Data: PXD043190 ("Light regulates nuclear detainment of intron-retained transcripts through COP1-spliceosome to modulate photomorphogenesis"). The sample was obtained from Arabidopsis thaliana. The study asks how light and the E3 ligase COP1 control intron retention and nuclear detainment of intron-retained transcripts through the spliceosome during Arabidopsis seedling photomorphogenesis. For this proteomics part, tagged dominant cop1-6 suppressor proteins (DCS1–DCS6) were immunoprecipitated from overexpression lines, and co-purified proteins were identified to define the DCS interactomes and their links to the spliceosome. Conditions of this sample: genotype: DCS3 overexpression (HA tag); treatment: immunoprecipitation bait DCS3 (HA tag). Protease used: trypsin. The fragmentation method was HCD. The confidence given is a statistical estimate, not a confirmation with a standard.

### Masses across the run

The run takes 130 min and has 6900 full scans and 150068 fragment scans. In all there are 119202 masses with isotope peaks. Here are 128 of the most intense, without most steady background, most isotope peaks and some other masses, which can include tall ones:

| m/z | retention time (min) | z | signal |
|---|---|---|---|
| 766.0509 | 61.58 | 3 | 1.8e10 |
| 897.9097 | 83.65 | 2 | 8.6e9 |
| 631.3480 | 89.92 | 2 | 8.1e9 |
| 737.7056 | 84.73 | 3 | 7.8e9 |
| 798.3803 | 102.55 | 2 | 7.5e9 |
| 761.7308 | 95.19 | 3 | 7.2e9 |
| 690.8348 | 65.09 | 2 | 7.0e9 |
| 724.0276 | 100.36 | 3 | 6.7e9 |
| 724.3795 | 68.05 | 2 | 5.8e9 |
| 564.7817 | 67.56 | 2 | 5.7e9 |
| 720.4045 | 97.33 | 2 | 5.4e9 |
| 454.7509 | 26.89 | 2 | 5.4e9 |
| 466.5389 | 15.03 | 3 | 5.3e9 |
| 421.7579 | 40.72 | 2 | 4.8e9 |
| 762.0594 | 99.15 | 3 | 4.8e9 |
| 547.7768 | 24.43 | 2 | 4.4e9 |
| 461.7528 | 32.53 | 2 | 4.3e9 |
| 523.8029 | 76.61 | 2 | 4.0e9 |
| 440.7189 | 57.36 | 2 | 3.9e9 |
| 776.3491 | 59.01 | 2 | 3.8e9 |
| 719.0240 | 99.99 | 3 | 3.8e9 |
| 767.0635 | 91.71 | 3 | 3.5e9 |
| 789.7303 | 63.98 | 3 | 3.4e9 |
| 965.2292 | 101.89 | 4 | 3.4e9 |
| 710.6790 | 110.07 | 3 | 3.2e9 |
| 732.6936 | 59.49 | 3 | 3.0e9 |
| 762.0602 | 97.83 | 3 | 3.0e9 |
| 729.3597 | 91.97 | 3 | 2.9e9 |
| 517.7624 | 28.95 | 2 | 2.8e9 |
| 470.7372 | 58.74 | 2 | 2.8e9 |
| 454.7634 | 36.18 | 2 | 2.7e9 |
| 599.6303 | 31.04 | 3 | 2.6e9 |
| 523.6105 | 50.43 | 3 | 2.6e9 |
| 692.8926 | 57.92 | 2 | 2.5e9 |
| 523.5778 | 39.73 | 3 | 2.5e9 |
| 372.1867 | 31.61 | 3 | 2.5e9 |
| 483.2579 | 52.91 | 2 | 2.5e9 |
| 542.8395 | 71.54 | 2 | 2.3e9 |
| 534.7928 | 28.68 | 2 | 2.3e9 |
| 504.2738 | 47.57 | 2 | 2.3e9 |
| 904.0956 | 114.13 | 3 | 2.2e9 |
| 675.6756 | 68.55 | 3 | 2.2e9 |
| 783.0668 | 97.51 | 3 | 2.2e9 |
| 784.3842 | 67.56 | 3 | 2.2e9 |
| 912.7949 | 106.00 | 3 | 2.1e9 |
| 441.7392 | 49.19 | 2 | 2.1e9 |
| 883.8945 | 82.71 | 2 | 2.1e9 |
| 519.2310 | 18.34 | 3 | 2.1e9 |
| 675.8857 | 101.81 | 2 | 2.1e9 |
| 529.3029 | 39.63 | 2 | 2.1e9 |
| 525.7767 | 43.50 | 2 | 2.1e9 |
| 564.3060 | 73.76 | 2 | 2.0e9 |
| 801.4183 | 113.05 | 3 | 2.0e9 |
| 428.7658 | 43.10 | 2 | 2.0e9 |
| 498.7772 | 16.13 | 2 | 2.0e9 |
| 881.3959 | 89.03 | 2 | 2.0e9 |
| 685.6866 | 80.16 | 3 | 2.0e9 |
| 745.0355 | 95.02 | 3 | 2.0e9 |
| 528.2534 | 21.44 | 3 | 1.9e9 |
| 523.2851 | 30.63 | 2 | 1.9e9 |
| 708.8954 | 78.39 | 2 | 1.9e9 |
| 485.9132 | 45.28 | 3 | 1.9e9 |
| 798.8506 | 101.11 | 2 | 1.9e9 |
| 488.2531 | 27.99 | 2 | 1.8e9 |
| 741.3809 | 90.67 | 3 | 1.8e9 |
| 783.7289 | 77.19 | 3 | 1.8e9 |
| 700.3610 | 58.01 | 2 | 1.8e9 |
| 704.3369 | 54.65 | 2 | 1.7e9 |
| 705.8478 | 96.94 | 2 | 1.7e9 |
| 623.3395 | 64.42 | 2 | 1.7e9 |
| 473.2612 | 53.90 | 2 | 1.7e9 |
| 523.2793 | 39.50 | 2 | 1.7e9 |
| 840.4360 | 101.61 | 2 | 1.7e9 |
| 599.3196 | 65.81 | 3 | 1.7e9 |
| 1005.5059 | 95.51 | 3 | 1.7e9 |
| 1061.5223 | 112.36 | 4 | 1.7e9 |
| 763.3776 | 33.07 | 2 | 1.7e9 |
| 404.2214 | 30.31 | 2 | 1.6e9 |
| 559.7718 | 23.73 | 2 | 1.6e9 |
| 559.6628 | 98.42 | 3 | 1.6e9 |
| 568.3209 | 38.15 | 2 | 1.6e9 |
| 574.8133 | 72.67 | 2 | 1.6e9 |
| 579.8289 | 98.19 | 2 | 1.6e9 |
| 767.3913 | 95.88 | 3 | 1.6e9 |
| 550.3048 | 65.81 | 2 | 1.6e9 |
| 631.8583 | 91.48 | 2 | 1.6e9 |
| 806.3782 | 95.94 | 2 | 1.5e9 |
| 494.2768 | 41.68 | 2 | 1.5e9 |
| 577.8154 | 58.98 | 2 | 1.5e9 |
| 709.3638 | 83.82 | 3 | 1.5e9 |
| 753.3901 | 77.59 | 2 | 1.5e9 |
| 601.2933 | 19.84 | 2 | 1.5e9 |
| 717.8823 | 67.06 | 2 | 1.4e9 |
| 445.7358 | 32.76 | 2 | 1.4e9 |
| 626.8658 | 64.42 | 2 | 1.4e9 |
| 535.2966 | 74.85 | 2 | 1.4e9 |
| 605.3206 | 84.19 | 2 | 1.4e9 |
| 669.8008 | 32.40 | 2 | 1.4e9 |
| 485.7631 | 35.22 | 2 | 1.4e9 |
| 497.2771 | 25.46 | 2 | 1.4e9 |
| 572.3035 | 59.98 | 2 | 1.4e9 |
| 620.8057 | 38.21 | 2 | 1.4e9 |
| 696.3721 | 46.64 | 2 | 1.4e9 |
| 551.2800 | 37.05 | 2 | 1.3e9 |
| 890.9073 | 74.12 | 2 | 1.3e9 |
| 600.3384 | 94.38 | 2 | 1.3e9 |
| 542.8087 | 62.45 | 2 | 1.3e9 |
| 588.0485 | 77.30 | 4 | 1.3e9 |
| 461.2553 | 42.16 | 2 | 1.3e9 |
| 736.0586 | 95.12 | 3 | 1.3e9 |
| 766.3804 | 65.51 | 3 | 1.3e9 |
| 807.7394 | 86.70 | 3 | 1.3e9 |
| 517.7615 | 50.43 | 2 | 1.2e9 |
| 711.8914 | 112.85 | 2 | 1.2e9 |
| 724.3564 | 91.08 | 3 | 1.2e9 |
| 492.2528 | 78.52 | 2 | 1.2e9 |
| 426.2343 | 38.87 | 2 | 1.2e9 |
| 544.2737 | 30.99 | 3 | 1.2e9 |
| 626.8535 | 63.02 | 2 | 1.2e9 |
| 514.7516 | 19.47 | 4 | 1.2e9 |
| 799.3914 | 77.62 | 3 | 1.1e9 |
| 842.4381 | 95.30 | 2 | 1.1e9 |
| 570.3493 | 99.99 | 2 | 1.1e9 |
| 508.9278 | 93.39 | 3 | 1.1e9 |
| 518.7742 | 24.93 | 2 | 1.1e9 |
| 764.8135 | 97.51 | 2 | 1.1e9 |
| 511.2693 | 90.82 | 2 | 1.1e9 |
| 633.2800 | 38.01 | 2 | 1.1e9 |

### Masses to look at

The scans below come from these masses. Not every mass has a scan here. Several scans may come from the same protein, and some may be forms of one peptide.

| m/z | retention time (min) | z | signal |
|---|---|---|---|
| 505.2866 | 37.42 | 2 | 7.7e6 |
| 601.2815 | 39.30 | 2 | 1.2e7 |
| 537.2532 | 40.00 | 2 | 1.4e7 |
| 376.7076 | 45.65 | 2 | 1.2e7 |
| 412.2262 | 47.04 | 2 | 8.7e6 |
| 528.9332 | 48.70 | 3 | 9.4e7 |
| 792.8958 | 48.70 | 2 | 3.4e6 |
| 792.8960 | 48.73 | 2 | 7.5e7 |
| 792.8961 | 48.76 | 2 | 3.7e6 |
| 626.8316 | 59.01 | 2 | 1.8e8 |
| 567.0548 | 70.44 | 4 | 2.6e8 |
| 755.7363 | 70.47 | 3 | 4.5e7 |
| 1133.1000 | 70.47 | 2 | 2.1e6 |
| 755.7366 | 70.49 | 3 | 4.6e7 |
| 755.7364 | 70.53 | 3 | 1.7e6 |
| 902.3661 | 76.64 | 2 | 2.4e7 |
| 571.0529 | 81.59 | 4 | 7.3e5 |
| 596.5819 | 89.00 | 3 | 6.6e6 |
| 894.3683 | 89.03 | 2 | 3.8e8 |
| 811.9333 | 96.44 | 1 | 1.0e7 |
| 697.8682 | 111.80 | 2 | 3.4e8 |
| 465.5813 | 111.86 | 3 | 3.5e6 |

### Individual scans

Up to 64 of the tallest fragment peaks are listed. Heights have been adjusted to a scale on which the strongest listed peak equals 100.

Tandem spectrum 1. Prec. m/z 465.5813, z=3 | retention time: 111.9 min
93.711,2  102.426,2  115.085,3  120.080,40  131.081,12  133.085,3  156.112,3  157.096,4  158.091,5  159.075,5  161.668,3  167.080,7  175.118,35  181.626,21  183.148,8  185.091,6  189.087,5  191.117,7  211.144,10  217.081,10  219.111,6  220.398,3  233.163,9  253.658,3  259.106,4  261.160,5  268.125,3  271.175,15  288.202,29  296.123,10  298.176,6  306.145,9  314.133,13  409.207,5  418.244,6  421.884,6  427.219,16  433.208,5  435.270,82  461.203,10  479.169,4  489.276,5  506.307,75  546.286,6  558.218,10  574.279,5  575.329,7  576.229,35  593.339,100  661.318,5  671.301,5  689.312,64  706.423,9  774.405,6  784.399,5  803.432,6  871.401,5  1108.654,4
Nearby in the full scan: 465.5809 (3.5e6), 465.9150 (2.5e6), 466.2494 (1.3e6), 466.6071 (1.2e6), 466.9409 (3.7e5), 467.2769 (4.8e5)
Peptide matches:
- LPSEFDLSAFLR [firm]
Explained peaks: 120.080 -> F immonium; 131.081 -> int SA-CO; 157.096 -> int PS-CO; 158.091 -> y(1)-NH3+; 159.075 -> int SA; 167.080 -> int PS-H2O; 175.118 -> y(1)+; 183.148 -> a(2)+; 185.091 -> int PS; 189.087 -> int SE-CO; 191.117 -> int AF-CO; 211.144 -> b(2)+; 217.081 -> int SE; 219.111 -> int AF; 233.163 -> int FL-CO; 253.658 -> y(4)++; 261.160 -> int FL; 271.175 -> y(2)-NH3+; 288.202 -> y(2)+; 296.123 -> int PSE-H2O; 298.176 -> b(3)+; 306.145 -> int SAF; 314.133 -> int PSE; 409.207 -> b(4)-H2O+; 418.244 -> y(3)-NH3+; 427.219 -> b(4)+; 435.270 -> y(3)+; 461.203 -> int PSEF; 489.276 -> y(4)-NH3+; 506.307 -> y(4)+; 575.329 -> y(5)-H2O+; 576.229 -> int PSEFD; 593.339 -> y(5)+; 661.318 -> a(6)+; 671.301 -> b(6)-H2O+; 689.312 -> b(6)+; 706.423 -> y(6)+; 803.432 -> y(7)-H2O+

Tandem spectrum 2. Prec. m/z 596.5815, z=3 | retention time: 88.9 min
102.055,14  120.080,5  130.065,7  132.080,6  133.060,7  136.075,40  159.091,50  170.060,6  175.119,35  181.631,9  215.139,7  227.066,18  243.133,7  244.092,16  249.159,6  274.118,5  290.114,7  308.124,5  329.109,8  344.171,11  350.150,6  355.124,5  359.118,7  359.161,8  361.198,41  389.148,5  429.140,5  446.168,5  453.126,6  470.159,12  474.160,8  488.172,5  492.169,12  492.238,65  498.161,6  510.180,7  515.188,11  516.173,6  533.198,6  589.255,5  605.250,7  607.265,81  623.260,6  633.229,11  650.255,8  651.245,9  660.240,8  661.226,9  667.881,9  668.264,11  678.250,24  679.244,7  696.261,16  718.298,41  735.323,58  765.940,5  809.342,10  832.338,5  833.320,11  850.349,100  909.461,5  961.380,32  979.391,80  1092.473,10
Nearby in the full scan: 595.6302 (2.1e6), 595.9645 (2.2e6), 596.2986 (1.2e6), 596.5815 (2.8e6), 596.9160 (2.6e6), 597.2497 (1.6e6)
Peptide matches:
- WSDGSYLEDQDMWR [firm]
Explained peaks: 102.055 -> E immonium; 136.075 -> Y immonium; 159.091 -> W immonium; 175.119 -> y(1)+; 215.139 -> int LE-CO; 243.133 -> int LE; 244.092 -> int DQ; 274.118 -> b(2)+; 290.114 -> int GSY-H2O; 308.124 -> int GSY; 344.171 -> y(2)-NH3+; 359.118 -> int DQD; 359.161 -> y(5)-H2O++; 361.198 -> y(2)+; 389.148 -> b(3)+; 446.168 -> b(4)+; 492.238 -> y(3)+; 515.188 -> b(5)-H2O+; 533.198 -> b(5)+; 589.255 -> y(4)-H2O+; 607.265 -> y(4)+; 668.264 -> a(6)+; 678.250 -> b(6)-H2O+; 696.261 -> b(6)+; 718.298 -> y(5)-NH3+; 735.323 -> y(5)+; 809.342 -> b(7)+; 832.338 -> y(6)-H2O+; 833.320 -> y(6)-NH3+; 850.349 -> y(6)+; 961.380 -> y(7)-H2O+; 979.391 -> y(7)+; 1092.473 -> y(8)+

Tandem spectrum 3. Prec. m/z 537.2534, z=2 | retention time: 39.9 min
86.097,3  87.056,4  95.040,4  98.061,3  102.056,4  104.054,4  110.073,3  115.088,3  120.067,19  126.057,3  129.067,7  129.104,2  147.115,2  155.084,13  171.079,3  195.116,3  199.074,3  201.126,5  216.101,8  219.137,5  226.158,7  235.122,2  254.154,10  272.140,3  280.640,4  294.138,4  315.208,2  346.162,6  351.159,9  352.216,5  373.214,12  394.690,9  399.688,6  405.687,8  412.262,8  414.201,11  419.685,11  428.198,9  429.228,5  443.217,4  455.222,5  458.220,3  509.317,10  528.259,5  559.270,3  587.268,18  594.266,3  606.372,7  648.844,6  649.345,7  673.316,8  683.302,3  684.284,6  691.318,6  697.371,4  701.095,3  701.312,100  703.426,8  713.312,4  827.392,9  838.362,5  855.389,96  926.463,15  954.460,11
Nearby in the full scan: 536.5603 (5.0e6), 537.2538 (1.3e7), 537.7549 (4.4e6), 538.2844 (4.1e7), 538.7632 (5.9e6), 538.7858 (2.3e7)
Peptide matches:
- RDWENPGVT [firm]
Explained peaks: 87.056 -> N immonium; 102.056 -> y(1)-H2O+; 120.067 -> y(1)+; 155.084 -> int PG; 201.126 -> y(2)-H2O+; 219.137 -> y(2)+; 254.154 -> int PGV; 272.140 -> b(2)+; 294.138 -> b(4)++; 351.159 -> b(5)++; 373.214 -> y(4)+; 399.688 -> b(6)++; 419.685 -> b(7)-NH3++; 428.198 -> b(7)++; 458.220 -> b(3)+; 528.259 -> parent-H2O++; 559.270 -> a(4)+; 587.268 -> b(4)+; 673.316 -> a(5)+; 683.302 -> b(5)-H2O+; 684.284 -> b(5)-NH3+; 701.312 -> b(5)+; 827.392 -> a(7)+; 838.362 -> b(7)-NH3+; 855.389 -> b(7)+; 926.463 -> a(8)+; 954.460 -> b(8)+

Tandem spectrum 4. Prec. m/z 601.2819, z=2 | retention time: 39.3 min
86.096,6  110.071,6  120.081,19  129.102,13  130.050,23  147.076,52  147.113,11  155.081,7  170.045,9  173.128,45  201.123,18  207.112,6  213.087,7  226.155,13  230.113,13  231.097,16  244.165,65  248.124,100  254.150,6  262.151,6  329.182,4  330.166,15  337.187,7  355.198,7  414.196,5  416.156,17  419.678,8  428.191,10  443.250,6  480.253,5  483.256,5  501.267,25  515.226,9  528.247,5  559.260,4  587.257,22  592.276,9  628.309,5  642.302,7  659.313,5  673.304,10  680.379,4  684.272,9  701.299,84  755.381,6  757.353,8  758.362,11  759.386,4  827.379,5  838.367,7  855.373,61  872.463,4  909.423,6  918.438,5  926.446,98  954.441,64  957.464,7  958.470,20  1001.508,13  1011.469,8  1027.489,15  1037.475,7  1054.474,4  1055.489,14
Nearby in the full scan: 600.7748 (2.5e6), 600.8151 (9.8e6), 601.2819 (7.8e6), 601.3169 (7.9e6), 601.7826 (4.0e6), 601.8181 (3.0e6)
Against scan 3, the neutral mass is about 128.06 Da heavier. Shared peaks include that scan's b(4)+, b(5)+, b(7)+, b(7)++ and b(8)+. Shifted by that mass: that scan's y(1)+ to 248.124 (y(2)+ here), y(4)+ to 501.267 (y(5)+ here).
Peptide matches:
- RDWENPGVTQ [firm]
Explained peaks: 130.050 -> y(1)-NH3+; 147.076 -> y(1)+; 155.081 -> int PG; 173.128 -> int VT-CO; 201.123 -> int VT; 230.113 -> y(2)-H2O+; 231.097 -> y(2)-NH3+; 248.124 -> y(2)+; 254.150 -> int PGV; 329.182 -> y(3)-H2O+; 330.166 -> y(3)-NH3+; 355.198 -> int PGVT; 419.678 -> b(7)-NH3++; 428.191 -> b(7)++; 483.256 -> y(5)-H2O+; 501.267 -> y(5)+; 528.247 -> b(9)++; 559.260 -> a(4)+; 587.257 -> b(4)+; 592.276 -> parent-H2O++; 673.304 -> a(5)+; 684.272 -> b(5)-NH3+; 701.299 -> b(5)+; 827.379 -> a(7)+; 855.373 -> b(7)+; 926.446 -> a(8)+; 954.441 -> b(8)+; 1027.489 -> a(9)+; 1037.475 -> b(9)-H2O+; 1055.489 -> b(9)+

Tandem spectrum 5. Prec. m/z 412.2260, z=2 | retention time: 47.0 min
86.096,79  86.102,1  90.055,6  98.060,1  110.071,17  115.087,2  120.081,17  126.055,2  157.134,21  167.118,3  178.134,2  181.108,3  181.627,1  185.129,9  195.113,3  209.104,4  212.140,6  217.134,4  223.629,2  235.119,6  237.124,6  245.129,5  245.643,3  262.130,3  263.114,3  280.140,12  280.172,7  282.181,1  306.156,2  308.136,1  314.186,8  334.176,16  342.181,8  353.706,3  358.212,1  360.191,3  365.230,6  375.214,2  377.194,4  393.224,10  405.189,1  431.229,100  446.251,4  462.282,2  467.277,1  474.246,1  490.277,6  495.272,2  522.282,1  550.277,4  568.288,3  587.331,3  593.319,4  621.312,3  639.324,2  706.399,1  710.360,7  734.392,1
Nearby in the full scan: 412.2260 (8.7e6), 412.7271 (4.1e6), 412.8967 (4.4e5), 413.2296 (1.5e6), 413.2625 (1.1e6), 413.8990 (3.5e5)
Peptide matches:
- LAAHPPFA [firm]
Explained peaks: 86.096 -> L/I immonium; 90.055 -> y(1)+; 110.071 -> H immonium; 120.081 -> F immonium; 157.134 -> a(2)+; 167.118 -> b(2)-H2O+; 181.108 -> int AH-CO; 185.129 -> b(2)+; 195.113 -> int PP; 209.104 -> int AH; 217.134 -> int PF-CO; 235.119 -> int HP; 237.124 -> y(2)+; 245.129 -> int PF; 245.643 -> b(5)++; 280.140 -> int AAH; 306.156 -> int AHP; 334.176 -> y(3)+; 342.181 -> int PPF; 365.230 -> a(4)+; 375.214 -> b(4)-H2O+; 377.194 -> int AAHP; 393.224 -> b(4)+; 431.229 -> y(4)+; 462.282 -> a(5)+; 490.277 -> b(5)+; 568.288 -> y(5)+; 587.331 -> b(6)+; 639.324 -> y(6)+; 706.399 -> a(7)+; 710.360 -> y(7)+; 734.392 -> b(7)+

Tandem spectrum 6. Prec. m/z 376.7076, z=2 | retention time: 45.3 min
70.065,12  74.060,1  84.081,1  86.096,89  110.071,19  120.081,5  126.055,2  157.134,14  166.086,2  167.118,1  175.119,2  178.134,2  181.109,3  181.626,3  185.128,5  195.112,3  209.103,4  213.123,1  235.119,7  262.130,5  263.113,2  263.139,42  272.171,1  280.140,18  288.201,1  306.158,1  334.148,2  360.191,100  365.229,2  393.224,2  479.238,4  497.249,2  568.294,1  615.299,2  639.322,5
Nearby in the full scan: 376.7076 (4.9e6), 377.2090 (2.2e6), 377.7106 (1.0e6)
Compared with scan 5, the neutral mass is about 71.04 Da lighter. The peaks in common include that scan's b(2)+ and b(4)+. Moved by the same mass: that scan's y(2)+ to 166.086 (y(1)+ here), y(3)+ to 263.139 (y(2)+ here), y(4)+ to 360.191 (y(3)+ here), y(5)+ to 497.249 (y(4)+ here), y(6)+ to 568.294 (y(5)+ here).
Peptide matches:
- LAAHPPF [firm]
Explained peaks: 70.065 -> P immonium; 86.096 -> L/I immonium; 110.071 -> H immonium; 120.081 -> F immonium; 157.134 -> a(2)+; 166.086 -> y(1)+; 167.118 -> b(2)-H2O+; 181.109 -> int AH-CO; 185.128 -> b(2)+; 195.112 -> int PP; 209.103 -> int AH; 235.119 -> int HP; 263.139 -> y(2)+; 280.140 -> int AAH; 306.158 -> int AHP; 360.191 -> y(3)+; 365.229 -> a(4)+; 393.224 -> b(4)+; 479.238 -> y(4)-H2O+; 497.249 -> y(4)+; 568.294 -> y(5)+; 639.322 -> y(6)+

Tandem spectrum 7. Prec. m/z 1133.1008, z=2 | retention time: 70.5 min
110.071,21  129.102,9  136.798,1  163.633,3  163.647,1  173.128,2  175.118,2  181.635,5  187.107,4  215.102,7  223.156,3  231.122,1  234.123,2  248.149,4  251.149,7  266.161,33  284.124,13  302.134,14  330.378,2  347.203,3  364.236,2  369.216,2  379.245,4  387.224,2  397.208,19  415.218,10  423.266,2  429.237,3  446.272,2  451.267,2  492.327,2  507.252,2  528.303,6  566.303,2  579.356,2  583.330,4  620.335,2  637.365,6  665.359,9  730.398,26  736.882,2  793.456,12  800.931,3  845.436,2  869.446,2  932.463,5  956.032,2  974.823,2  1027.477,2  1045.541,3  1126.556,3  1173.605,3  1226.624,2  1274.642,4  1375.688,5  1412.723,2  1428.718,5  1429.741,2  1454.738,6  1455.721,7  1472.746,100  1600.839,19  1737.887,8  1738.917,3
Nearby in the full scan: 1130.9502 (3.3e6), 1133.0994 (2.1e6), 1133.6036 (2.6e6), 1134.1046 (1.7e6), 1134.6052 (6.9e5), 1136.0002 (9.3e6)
Peptide matches:
- DVSLLHKPTTQISDFHVATR [firm]
Explained peaks: 110.071 -> H immonium; 175.118 -> y(1)+; 187.107 -> a(2)+; 215.102 -> b(2)+; 223.156 -> int LH-CO; 251.149 -> int LH; 266.161 -> int HK; 284.124 -> b(3)-H2O+; 302.134 -> b(3)+; 347.203 -> y(3)+; 364.236 -> int LLH; 379.245 -> int LHK; 387.224 -> a(4)+; 397.208 -> b(4)-H2O+; 415.218 -> b(4)+; 446.272 -> y(4)+; 451.267 -> int SLLH; 492.327 -> int LLHK; 528.303 -> b(5)+; 566.303 -> y(5)-NH3+; 583.330 -> y(5)+; 637.365 -> a(6)+; 665.359 -> b(6)+; 730.398 -> y(6)+; 736.882 -> y(13)++; 793.456 -> b(7)+; 800.931 -> y(14)++; 869.446 -> y(15)++; 932.463 -> y(8)+; 1045.541 -> y(9)+; 1173.605 -> y(10)+; 1274.642 -> y(11)+; 1375.688 -> y(12)+; 1454.738 -> y(13)-H2O+; 1455.721 -> y(13)-NH3+; 1472.746 -> y(13)+; 1600.839 -> y(14)+; 1737.887 -> y(15)+

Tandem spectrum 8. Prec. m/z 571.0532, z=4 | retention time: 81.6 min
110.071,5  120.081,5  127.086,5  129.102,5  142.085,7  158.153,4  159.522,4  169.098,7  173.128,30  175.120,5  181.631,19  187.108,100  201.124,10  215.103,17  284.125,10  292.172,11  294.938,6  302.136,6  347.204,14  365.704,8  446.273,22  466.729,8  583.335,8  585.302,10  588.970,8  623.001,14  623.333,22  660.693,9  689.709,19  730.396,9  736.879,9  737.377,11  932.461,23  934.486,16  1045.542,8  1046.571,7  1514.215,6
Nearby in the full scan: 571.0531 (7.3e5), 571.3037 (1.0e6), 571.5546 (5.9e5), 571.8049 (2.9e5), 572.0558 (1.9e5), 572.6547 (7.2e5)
Relative to scan 7, the neutral mass is about 16.00 Da heavier. Shared peaks include that scan's y(1)+, y(3)+, y(4)+, y(5)+, y(6)+, y(8)+, y(9)+ and y(13)++.
Peptide matches:
- DVSLLH(+15.99)KPTTQISDFHVATR [fair]
Explained peaks: 110.071 -> H immonium; 120.081 -> F immonium; 173.128 -> int SL-CO; 175.120 -> y(1)+; 187.108 -> a(2)+; 201.124 -> int SL; 215.103 -> b(2)+; 284.125 -> b(3)-H2O+; 292.172 -> y(5)++; 302.136 -> b(3)+; 347.204 -> y(3)+; 365.704 -> y(6)++; 446.273 -> y(4)+; 466.729 -> y(8)++; 583.335 -> y(5)+; 585.302 -> y(15)+++; 623.001 -> y(16)+++; 623.333 -> y(16)+++ iso1; 660.693 -> y(17)+++; 689.709 -> y(18)+++; 730.396 -> y(6)+; 736.879 -> y(13)++; 737.377 -> y(13)++ iso1; 932.461 -> y(8)+; 1045.542 -> y(9)+

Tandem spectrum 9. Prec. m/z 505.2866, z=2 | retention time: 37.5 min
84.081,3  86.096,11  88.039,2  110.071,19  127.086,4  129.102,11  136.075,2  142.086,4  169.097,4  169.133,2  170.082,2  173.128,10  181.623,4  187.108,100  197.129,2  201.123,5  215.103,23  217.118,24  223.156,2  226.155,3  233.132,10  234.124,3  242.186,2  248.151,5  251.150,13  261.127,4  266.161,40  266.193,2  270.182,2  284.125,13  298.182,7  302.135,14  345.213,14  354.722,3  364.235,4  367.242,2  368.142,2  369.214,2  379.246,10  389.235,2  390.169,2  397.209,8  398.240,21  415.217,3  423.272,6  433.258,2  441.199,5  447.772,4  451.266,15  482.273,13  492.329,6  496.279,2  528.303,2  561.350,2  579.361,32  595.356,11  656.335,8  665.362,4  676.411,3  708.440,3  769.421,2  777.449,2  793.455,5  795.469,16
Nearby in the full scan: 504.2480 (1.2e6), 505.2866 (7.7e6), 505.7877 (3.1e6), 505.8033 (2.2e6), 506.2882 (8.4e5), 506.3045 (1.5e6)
Against scan 7, the neutral mass is about 1255.63 Da lighter. Shared peaks include scan 7's b(2)+, b(3)+, b(4)+, b(5)+, b(6)+ and b(7)+. Moved by the same mass: scan 7's y(13)+ to 217.118 (y(2)+ here), y(14)+ to 345.213 (y(3)+ here).
Peptide matches:
- DVSLLHKPT [firm]
Explained peaks: 84.081 -> K-NH3 immonium; 86.096 -> L/I immonium; 88.039 -> a(1)+; 110.071 -> H immonium; 173.128 -> int SL-CO; 187.108 -> a(2)+; 201.123 -> int SL; 215.103 -> b(2)+; 217.118 -> y(2)+; 223.156 -> int LH-CO; 226.155 -> int KP; 251.150 -> int LH; 266.161 -> int HK; 284.125 -> b(3)-H2O+; 298.182 -> y(5)++; 302.135 -> b(3)+; 345.213 -> y(3)+; 354.722 -> y(6)++; 364.235 -> int LLH; 379.246 -> int LHK; 389.235 -> y(7)-H2O++; 397.209 -> b(4)-H2O+; 398.240 -> y(7)++; 415.217 -> b(4)+; 447.772 -> y(8)++; 451.266 -> int SLLH; 482.273 -> y(4)+; 492.329 -> int LLHK; 496.279 -> parent-H2O++; 528.303 -> b(5)+; 595.356 -> y(5)+; 665.362 -> b(6)+; 708.440 -> y(6)+; 793.455 -> b(7)+; 795.469 -> y(7)+

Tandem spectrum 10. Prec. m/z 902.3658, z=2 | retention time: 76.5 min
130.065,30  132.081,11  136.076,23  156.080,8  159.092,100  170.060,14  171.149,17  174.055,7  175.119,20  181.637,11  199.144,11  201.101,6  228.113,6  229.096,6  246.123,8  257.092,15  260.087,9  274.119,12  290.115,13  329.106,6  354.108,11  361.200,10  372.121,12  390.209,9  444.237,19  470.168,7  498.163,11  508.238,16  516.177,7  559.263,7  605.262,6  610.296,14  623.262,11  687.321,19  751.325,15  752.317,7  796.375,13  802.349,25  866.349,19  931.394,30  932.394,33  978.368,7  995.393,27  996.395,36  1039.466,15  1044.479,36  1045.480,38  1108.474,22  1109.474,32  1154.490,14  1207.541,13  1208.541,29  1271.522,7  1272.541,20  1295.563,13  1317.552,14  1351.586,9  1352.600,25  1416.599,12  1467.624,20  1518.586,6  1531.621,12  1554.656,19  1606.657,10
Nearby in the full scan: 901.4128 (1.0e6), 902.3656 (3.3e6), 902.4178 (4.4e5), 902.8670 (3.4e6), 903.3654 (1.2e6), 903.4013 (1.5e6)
Compared with scan 2, the neutral mass is about 15.99 Da heavier. Shared peaks include that scan's b(2)+, y(1)+ and y(2)+. Shifted by that mass: scan 2's y(3)+ to 508.238, y(4)+ to 623.262, y(5)+ to 751.325, y(6)+ to 866.349, y(7)+ to 995.393.
Peptide matches:
- WSDGSYLEDQDM(+15.99)WR [firm]
Explained peaks: 136.076 -> Y immonium; 159.092 -> W immonium; 175.119 -> y(1)+; 246.123 -> a(2)+; 260.087 -> int SDG; 274.119 -> b(2)+; 361.200 -> y(2)+; 444.237 -> y(3)-CH4SO+; 508.238 -> y(3)+; 559.263 -> y(4)-CH4SO+; 623.262 -> y(4)+; 687.321 -> y(5)-CH4SO+; 751.325 -> y(5)+; 802.349 -> y(6)-CH4SO+; 866.349 -> y(6)+; 931.394 -> y(7)-CH4SO+; 932.394 -> y(7)-CH4SO+ iso1; 978.368 -> y(7)-NH3+; 995.393 -> y(7)+; 1044.479 -> y(8)-CH4SO+; 1045.480 -> y(8)-CH4SO+ iso1; 1108.474 -> y(8)+; 1207.541 -> y(9)-CH4SO+

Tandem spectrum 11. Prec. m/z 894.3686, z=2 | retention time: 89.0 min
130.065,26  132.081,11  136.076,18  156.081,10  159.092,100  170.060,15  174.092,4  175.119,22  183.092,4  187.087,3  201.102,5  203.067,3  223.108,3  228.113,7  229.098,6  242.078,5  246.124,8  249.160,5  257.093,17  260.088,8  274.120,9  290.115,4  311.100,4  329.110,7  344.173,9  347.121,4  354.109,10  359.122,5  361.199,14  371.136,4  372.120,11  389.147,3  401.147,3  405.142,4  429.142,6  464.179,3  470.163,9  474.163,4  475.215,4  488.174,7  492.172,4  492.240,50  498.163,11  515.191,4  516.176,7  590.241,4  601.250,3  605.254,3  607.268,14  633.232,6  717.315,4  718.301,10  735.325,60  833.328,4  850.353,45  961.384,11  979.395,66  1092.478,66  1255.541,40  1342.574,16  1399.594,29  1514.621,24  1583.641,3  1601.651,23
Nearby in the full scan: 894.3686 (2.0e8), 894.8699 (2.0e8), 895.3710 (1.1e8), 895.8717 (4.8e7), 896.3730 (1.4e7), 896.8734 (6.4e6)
The same neutral mass as scan 2, at another charge and at about the same time. Recurring here: that scan's y(1)+, y(2)+, y(3)+, y(4)+, y(5)+, y(6)+, y(7)+ and y(8)+.
Peptide matches:
- WSDGSYLEDQDMWR [firm]
Explained peaks: 136.076 -> Y immonium; 159.092 -> W immonium; 175.119 -> y(1)+; 203.067 -> int SD; 242.078 -> int SDG-H2O; 246.124 -> a(2)+; 260.088 -> int SDG; 274.120 -> b(2)+; 344.173 -> y(2)-NH3+; 347.121 -> int SDGS; 359.122 -> int DQD; 361.199 -> y(2)+; 371.136 -> b(3)-H2O+; 389.147 -> b(3)+; 475.215 -> y(3)-NH3+; 492.240 -> y(3)+; 515.191 -> b(5)-H2O+; 590.241 -> y(4)-NH3+; 607.268 -> y(4)+; 717.315 -> y(5)-H2O+; 718.301 -> y(5)-NH3+; 735.325 -> y(5)+; 833.328 -> y(6)-NH3+; 850.353 -> y(6)+; 961.384 -> y(7)-H2O+; 979.395 -> y(7)+; 1092.478 -> y(8)+; 1255.541 -> y(9)+; 1342.574 -> y(10)+; 1399.594 -> y(11)+; 1514.621 -> y(12)+; 1583.641 -> y(13)-H2O+; 1601.651 -> y(13)+

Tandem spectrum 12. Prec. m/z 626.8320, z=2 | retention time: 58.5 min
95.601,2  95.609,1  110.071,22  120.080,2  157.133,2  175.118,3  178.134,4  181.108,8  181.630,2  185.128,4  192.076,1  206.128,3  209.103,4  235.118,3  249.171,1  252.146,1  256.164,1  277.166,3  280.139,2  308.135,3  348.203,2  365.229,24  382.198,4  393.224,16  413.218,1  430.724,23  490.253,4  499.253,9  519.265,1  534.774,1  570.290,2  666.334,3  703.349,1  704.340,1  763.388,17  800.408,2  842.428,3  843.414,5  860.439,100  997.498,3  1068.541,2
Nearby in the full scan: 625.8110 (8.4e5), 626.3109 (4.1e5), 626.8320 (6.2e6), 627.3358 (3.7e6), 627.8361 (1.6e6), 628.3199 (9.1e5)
Against scan 5, the neutral mass is about 429.21 Da heavier. Recurring here: scan 5's b(2)+ and b(4)+. Shifted by that mass: that scan's y(1)+ to 519.265 (y(4)+ here), y(2)+ to 666.334 (y(5)+ here), y(3)+ to 763.388 (y(6)+ here), y(4)+ to 860.439 (y(7)+ here), y(5)+ to 997.498 (y(8)+ here).
Peptide matches:
- LAAHPPFASWR [firm]
Explained peaks: 110.071 -> H immonium; 120.080 -> F immonium; 157.133 -> a(2)+; 175.118 -> y(1)+; 181.108 -> int AH-CO; 185.128 -> b(2)+; 209.103 -> int AH; 235.118 -> int HP; 256.164 -> b(3)+; 280.139 -> int AAH; 365.229 -> a(4)+; 382.198 -> y(6)++; 393.224 -> b(4)+; 413.218 -> int PPFA; 430.724 -> y(7)++; 499.253 -> y(8)++; 519.265 -> y(4)+; 534.774 -> y(9)++; 570.290 -> y(10)++; 666.334 -> y(5)+; 763.388 -> y(6)+; 842.428 -> y(7)-H2O+; 843.414 -> y(7)-NH3+; 860.439 -> y(7)+; 997.498 -> y(8)+; 1068.541 -> y(9)+

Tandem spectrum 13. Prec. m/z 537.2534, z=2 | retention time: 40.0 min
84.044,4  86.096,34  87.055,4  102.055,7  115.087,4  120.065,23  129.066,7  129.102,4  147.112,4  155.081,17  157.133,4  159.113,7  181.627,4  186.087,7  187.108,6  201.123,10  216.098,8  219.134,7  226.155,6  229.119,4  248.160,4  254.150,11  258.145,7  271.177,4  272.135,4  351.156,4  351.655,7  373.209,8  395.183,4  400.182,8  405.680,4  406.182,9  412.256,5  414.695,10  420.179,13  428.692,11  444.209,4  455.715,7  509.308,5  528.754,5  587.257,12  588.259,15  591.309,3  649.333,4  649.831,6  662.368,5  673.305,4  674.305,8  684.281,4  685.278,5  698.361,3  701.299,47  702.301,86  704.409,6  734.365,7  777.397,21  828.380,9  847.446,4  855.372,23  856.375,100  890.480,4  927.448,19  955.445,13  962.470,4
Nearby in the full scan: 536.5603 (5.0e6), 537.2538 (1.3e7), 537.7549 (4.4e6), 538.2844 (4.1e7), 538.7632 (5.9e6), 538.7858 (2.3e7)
Same precursor as scan 3 and at about the same time. The peaks in common include scan 3's b(2)+, b(4)+, b(5)+, b(5)++, b(7)+, y(1)+, y(2)+ and y(4)+.
Peptide matches:
- RDWENPGVT [firm]
Explained peaks: 84.044 -> E-H2O immonium; 87.055 -> N immonium; 102.055 -> y(1)-H2O+; 120.065 -> y(1)+; 201.123 -> y(2)-H2O+; 219.134 -> y(2)+; 254.150 -> int PGV; 258.145 -> y(3)-H2O+; 272.135 -> b(2)+; 351.156 -> b(5)++; 373.209 -> y(4)+; 587.257 -> b(4)+; 673.305 -> a(5)+; 701.299 -> b(5)+; 855.372 -> b(7)+

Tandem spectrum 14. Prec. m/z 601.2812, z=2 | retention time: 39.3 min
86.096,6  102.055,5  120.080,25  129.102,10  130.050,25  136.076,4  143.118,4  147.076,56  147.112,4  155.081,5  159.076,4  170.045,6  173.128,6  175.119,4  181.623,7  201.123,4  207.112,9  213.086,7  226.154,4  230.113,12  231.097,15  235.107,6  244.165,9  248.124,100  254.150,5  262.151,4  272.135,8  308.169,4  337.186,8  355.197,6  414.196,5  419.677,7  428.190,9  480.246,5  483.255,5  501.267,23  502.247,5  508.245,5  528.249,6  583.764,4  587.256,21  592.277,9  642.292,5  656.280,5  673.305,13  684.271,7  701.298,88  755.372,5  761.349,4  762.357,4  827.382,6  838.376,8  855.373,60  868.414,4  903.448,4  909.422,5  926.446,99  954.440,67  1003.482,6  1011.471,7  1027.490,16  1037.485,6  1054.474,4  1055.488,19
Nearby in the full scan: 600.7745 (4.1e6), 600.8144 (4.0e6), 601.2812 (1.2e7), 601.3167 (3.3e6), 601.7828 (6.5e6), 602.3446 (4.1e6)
Same precursor as scan 4 and at about the same time. Shared peaks include that scan's b(7)+, b(7)++, b(8)+, b(9)+, b(9)++, y(1)+, y(2)+ and y(5)+.
Peptide matches:
- RDWENPGVTQ [firm]
Explained peaks: 102.055 -> E immonium; 130.050 -> y(1)-NH3+; 147.076 -> y(1)+; 155.081 -> int PG; 173.128 -> int VT-CO; 201.123 -> int VT; 230.113 -> y(2)-H2O+; 231.097 -> y(2)-NH3+; 248.124 -> y(2)+; 254.150 -> int PGV; 272.135 -> b(2)+; 355.197 -> int PGVT; 419.677 -> b(7)-NH3++; 428.190 -> b(7)++; 483.255 -> y(5)-H2O+; 501.267 -> y(5)+; 528.249 -> b(9)++; 587.256 -> b(4)+; 592.277 -> parent-H2O++; 673.305 -> a(5)+; 684.271 -> b(5)-NH3+; 701.298 -> b(5)+; 827.382 -> a(7)+; 855.373 -> b(7)+; 926.446 -> a(8)+; 954.440 -> b(8)+; 1027.490 -> a(9)+; 1037.485 -> b(9)-H2O+; 1055.488 -> b(9)+

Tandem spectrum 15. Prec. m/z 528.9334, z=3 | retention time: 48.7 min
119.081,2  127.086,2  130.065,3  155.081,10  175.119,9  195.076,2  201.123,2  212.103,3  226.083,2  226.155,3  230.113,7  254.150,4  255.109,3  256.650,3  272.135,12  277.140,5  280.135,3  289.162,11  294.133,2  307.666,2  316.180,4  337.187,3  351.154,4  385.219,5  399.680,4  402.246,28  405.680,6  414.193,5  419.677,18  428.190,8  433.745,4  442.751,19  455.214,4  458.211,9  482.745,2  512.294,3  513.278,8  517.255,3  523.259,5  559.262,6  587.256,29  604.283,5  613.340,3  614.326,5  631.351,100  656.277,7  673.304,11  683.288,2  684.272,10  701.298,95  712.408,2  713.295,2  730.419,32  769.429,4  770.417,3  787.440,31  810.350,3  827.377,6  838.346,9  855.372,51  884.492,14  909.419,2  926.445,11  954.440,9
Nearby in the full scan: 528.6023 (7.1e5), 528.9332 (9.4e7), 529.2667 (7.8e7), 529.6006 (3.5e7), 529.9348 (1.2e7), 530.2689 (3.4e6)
Compared with scan 4, this peptide measures about 383.23 Da heavier. Shared peaks include scan 4's b(4)+, b(5)+, b(7)+, b(7)++ and b(8)+. Shifted by that mass: scan 4's y(2)+ to 631.351 (y(5)+ here), y(5)+ to 884.492 (y(8)+ here).
Peptide matches:
- RDWENPGVTQLNR [firm]
Explained peaks: 127.086 -> int PG-CO; 155.081 -> int PG; 175.119 -> y(1)+; 201.123 -> int VT; 212.103 -> int NP; 230.113 -> int TQ; 254.150 -> int PGV; 255.109 -> b(2)-NH3+; 272.135 -> b(2)+; 289.162 -> y(2)+; 294.133 -> b(4)++; 307.666 -> y(5)-NH3++; 316.180 -> y(5)++; 351.154 -> b(5)++; 385.219 -> y(3)-NH3+; 399.680 -> b(6)++; 402.246 -> y(3)+; 419.677 -> b(7)-NH3++; 428.190 -> b(7)++; 433.745 -> y(8)-H2O++; 442.751 -> y(8)++; 458.211 -> b(3)+; 512.294 -> y(4)-H2O+; 513.278 -> y(4)-NH3+; 523.259 -> parent-NH3+++; 559.262 -> a(4)+; 587.256 -> b(4)+; 613.340 -> y(5)-H2O+; 614.326 -> y(5)-NH3+; 631.351 -> y(5)+; 673.304 -> a(5)+; 683.288 -> b(5)-H2O+; 684.272 -> b(5)-NH3+; 701.298 -> b(5)+; 712.408 -> y(6)-H2O+; 730.419 -> y(6)+; 769.429 -> y(7)-H2O+; 770.417 -> y(7)-NH3+; 787.440 -> y(7)+; 827.377 -> a(7)+; 838.346 -> b(7)-NH3+; 855.372 -> b(7)+; 884.492 -> y(8)+; 926.445 -> a(8)+; 954.440 -> b(8)+

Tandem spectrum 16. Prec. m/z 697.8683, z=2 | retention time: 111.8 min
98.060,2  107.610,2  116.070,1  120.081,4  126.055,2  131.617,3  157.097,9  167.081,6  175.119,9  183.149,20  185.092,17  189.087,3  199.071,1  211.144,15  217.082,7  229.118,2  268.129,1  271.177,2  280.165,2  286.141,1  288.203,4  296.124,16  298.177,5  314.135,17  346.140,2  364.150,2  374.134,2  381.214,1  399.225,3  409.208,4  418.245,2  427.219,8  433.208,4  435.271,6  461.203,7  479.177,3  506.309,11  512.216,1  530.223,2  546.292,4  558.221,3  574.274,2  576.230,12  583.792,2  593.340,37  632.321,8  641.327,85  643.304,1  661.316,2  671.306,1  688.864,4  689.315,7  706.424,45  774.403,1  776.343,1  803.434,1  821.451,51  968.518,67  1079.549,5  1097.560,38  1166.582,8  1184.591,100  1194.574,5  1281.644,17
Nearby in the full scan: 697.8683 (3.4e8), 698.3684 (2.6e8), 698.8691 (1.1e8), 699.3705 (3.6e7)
Same neutral mass as scan 1, in a different charge state and at about the same time. The peaks in common include scan 1's b(4)+, b(6)+, y(1)+, y(2)+, y(3)+, y(4)+, y(5)+ and y(6)+.
Peptide matches:
- LPSEFDLSAFLR [firm]
Explained peaks: 120.081 -> F immonium; 157.097 -> int PS-CO; 167.081 -> int PS-H2O; 175.119 -> y(1)+; 183.149 -> a(2)+; 185.092 -> int PS; 189.087 -> int SE-CO; 199.071 -> int SE-H2O; 211.144 -> b(2)+; 217.082 -> int SE; 229.118 -> int DL; 271.177 -> y(2)-NH3+; 280.165 -> b(3)-H2O+; 288.203 -> y(2)+; 296.124 -> int PSE-H2O; 298.177 -> b(3)+; 314.135 -> int PSE; 346.140 -> int SEF-H2O; 364.150 -> int SEF; 399.225 -> a(4)+; 409.208 -> b(4)-H2O+; 418.245 -> y(3)-NH3+; 427.219 -> b(4)+; 435.271 -> y(3)+; 461.203 -> int PSEF; 479.177 -> int SEFD; 506.309 -> y(4)+; 576.230 -> int PSEFD; 583.792 -> y(10)-H2O++; 593.340 -> y(5)+; 632.321 -> y(11)-H2O++; 641.327 -> y(11)++; 661.316 -> a(6)+; 671.306 -> b(6)-H2O+; 688.864 -> parent-H2O++; 689.315 -> b(6)+; 706.424 -> y(6)+; 803.434 -> y(7)-H2O+; 821.451 -> y(7)+; 968.518 -> y(8)+; 1079.549 -> y(9)-H2O+; 1097.560 -> y(9)+; 1166.582 -> y(10)-H2O+; 1184.591 -> y(10)+; 1281.644 -> y(11)+

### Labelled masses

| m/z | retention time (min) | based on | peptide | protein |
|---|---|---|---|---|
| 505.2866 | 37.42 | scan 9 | DVSLLHKPT | lacZ |
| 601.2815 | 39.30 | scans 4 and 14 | RDWENPGVTQ | lacZ |
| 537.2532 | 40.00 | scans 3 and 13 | RDWENPGVT | lacZ |
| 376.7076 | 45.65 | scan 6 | LAAHPPF | lacZ |
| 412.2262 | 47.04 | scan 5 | LAAHPPFA | lacZ |
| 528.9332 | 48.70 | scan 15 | RDWENPGVTQLNR | lacZ |
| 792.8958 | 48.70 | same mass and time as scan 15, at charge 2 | RDWENPGVTQLNR | lacZ |
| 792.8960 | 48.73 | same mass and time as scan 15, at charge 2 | RDWENPGVTQLNR | lacZ |
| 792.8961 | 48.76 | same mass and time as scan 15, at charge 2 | RDWENPGVTQLNR | lacZ |
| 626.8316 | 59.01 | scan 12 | LAAHPPFASWR | lacZ |
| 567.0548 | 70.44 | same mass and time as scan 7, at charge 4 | DVSLLHKPTTQISDFHVATR | lacZ |
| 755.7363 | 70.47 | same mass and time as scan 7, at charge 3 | DVSLLHKPTTQISDFHVATR | lacZ |
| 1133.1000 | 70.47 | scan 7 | DVSLLHKPTTQISDFHVATR | lacZ |
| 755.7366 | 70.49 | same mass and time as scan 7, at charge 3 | DVSLLHKPTTQISDFHVATR | lacZ |
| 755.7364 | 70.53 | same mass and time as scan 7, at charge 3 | DVSLLHKPTTQISDFHVATR | lacZ |
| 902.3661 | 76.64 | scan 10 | WSDGSYLEDQDM(+15.99)WR | lacZ |
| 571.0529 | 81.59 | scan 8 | DVSLLH(+15.99)KPTTQISDFHVATR (uncertain) | lacZ, if the peptide is right |
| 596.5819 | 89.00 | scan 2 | WSDGSYLEDQDMWR | lacZ |
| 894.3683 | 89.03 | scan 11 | WSDGSYLEDQDMWR | lacZ |
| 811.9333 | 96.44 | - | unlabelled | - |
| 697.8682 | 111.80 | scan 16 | LPSEFDLSAFLR | lacZ |
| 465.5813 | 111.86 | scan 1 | LPSEFDLSAFLR | lacZ |

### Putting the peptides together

- Scans 1, 2, 3, 4, 5, 6, 7, 9, 10, 11, 12, 13, 14, 15 and 16: 10 peptides of Beta-galactosidase (lacZ, P00722, Escherichia coli). These scans cover residues 15-38, 168-179, 192-205 and 212-231 of its 1024 residues. Scan 8 may belong here too.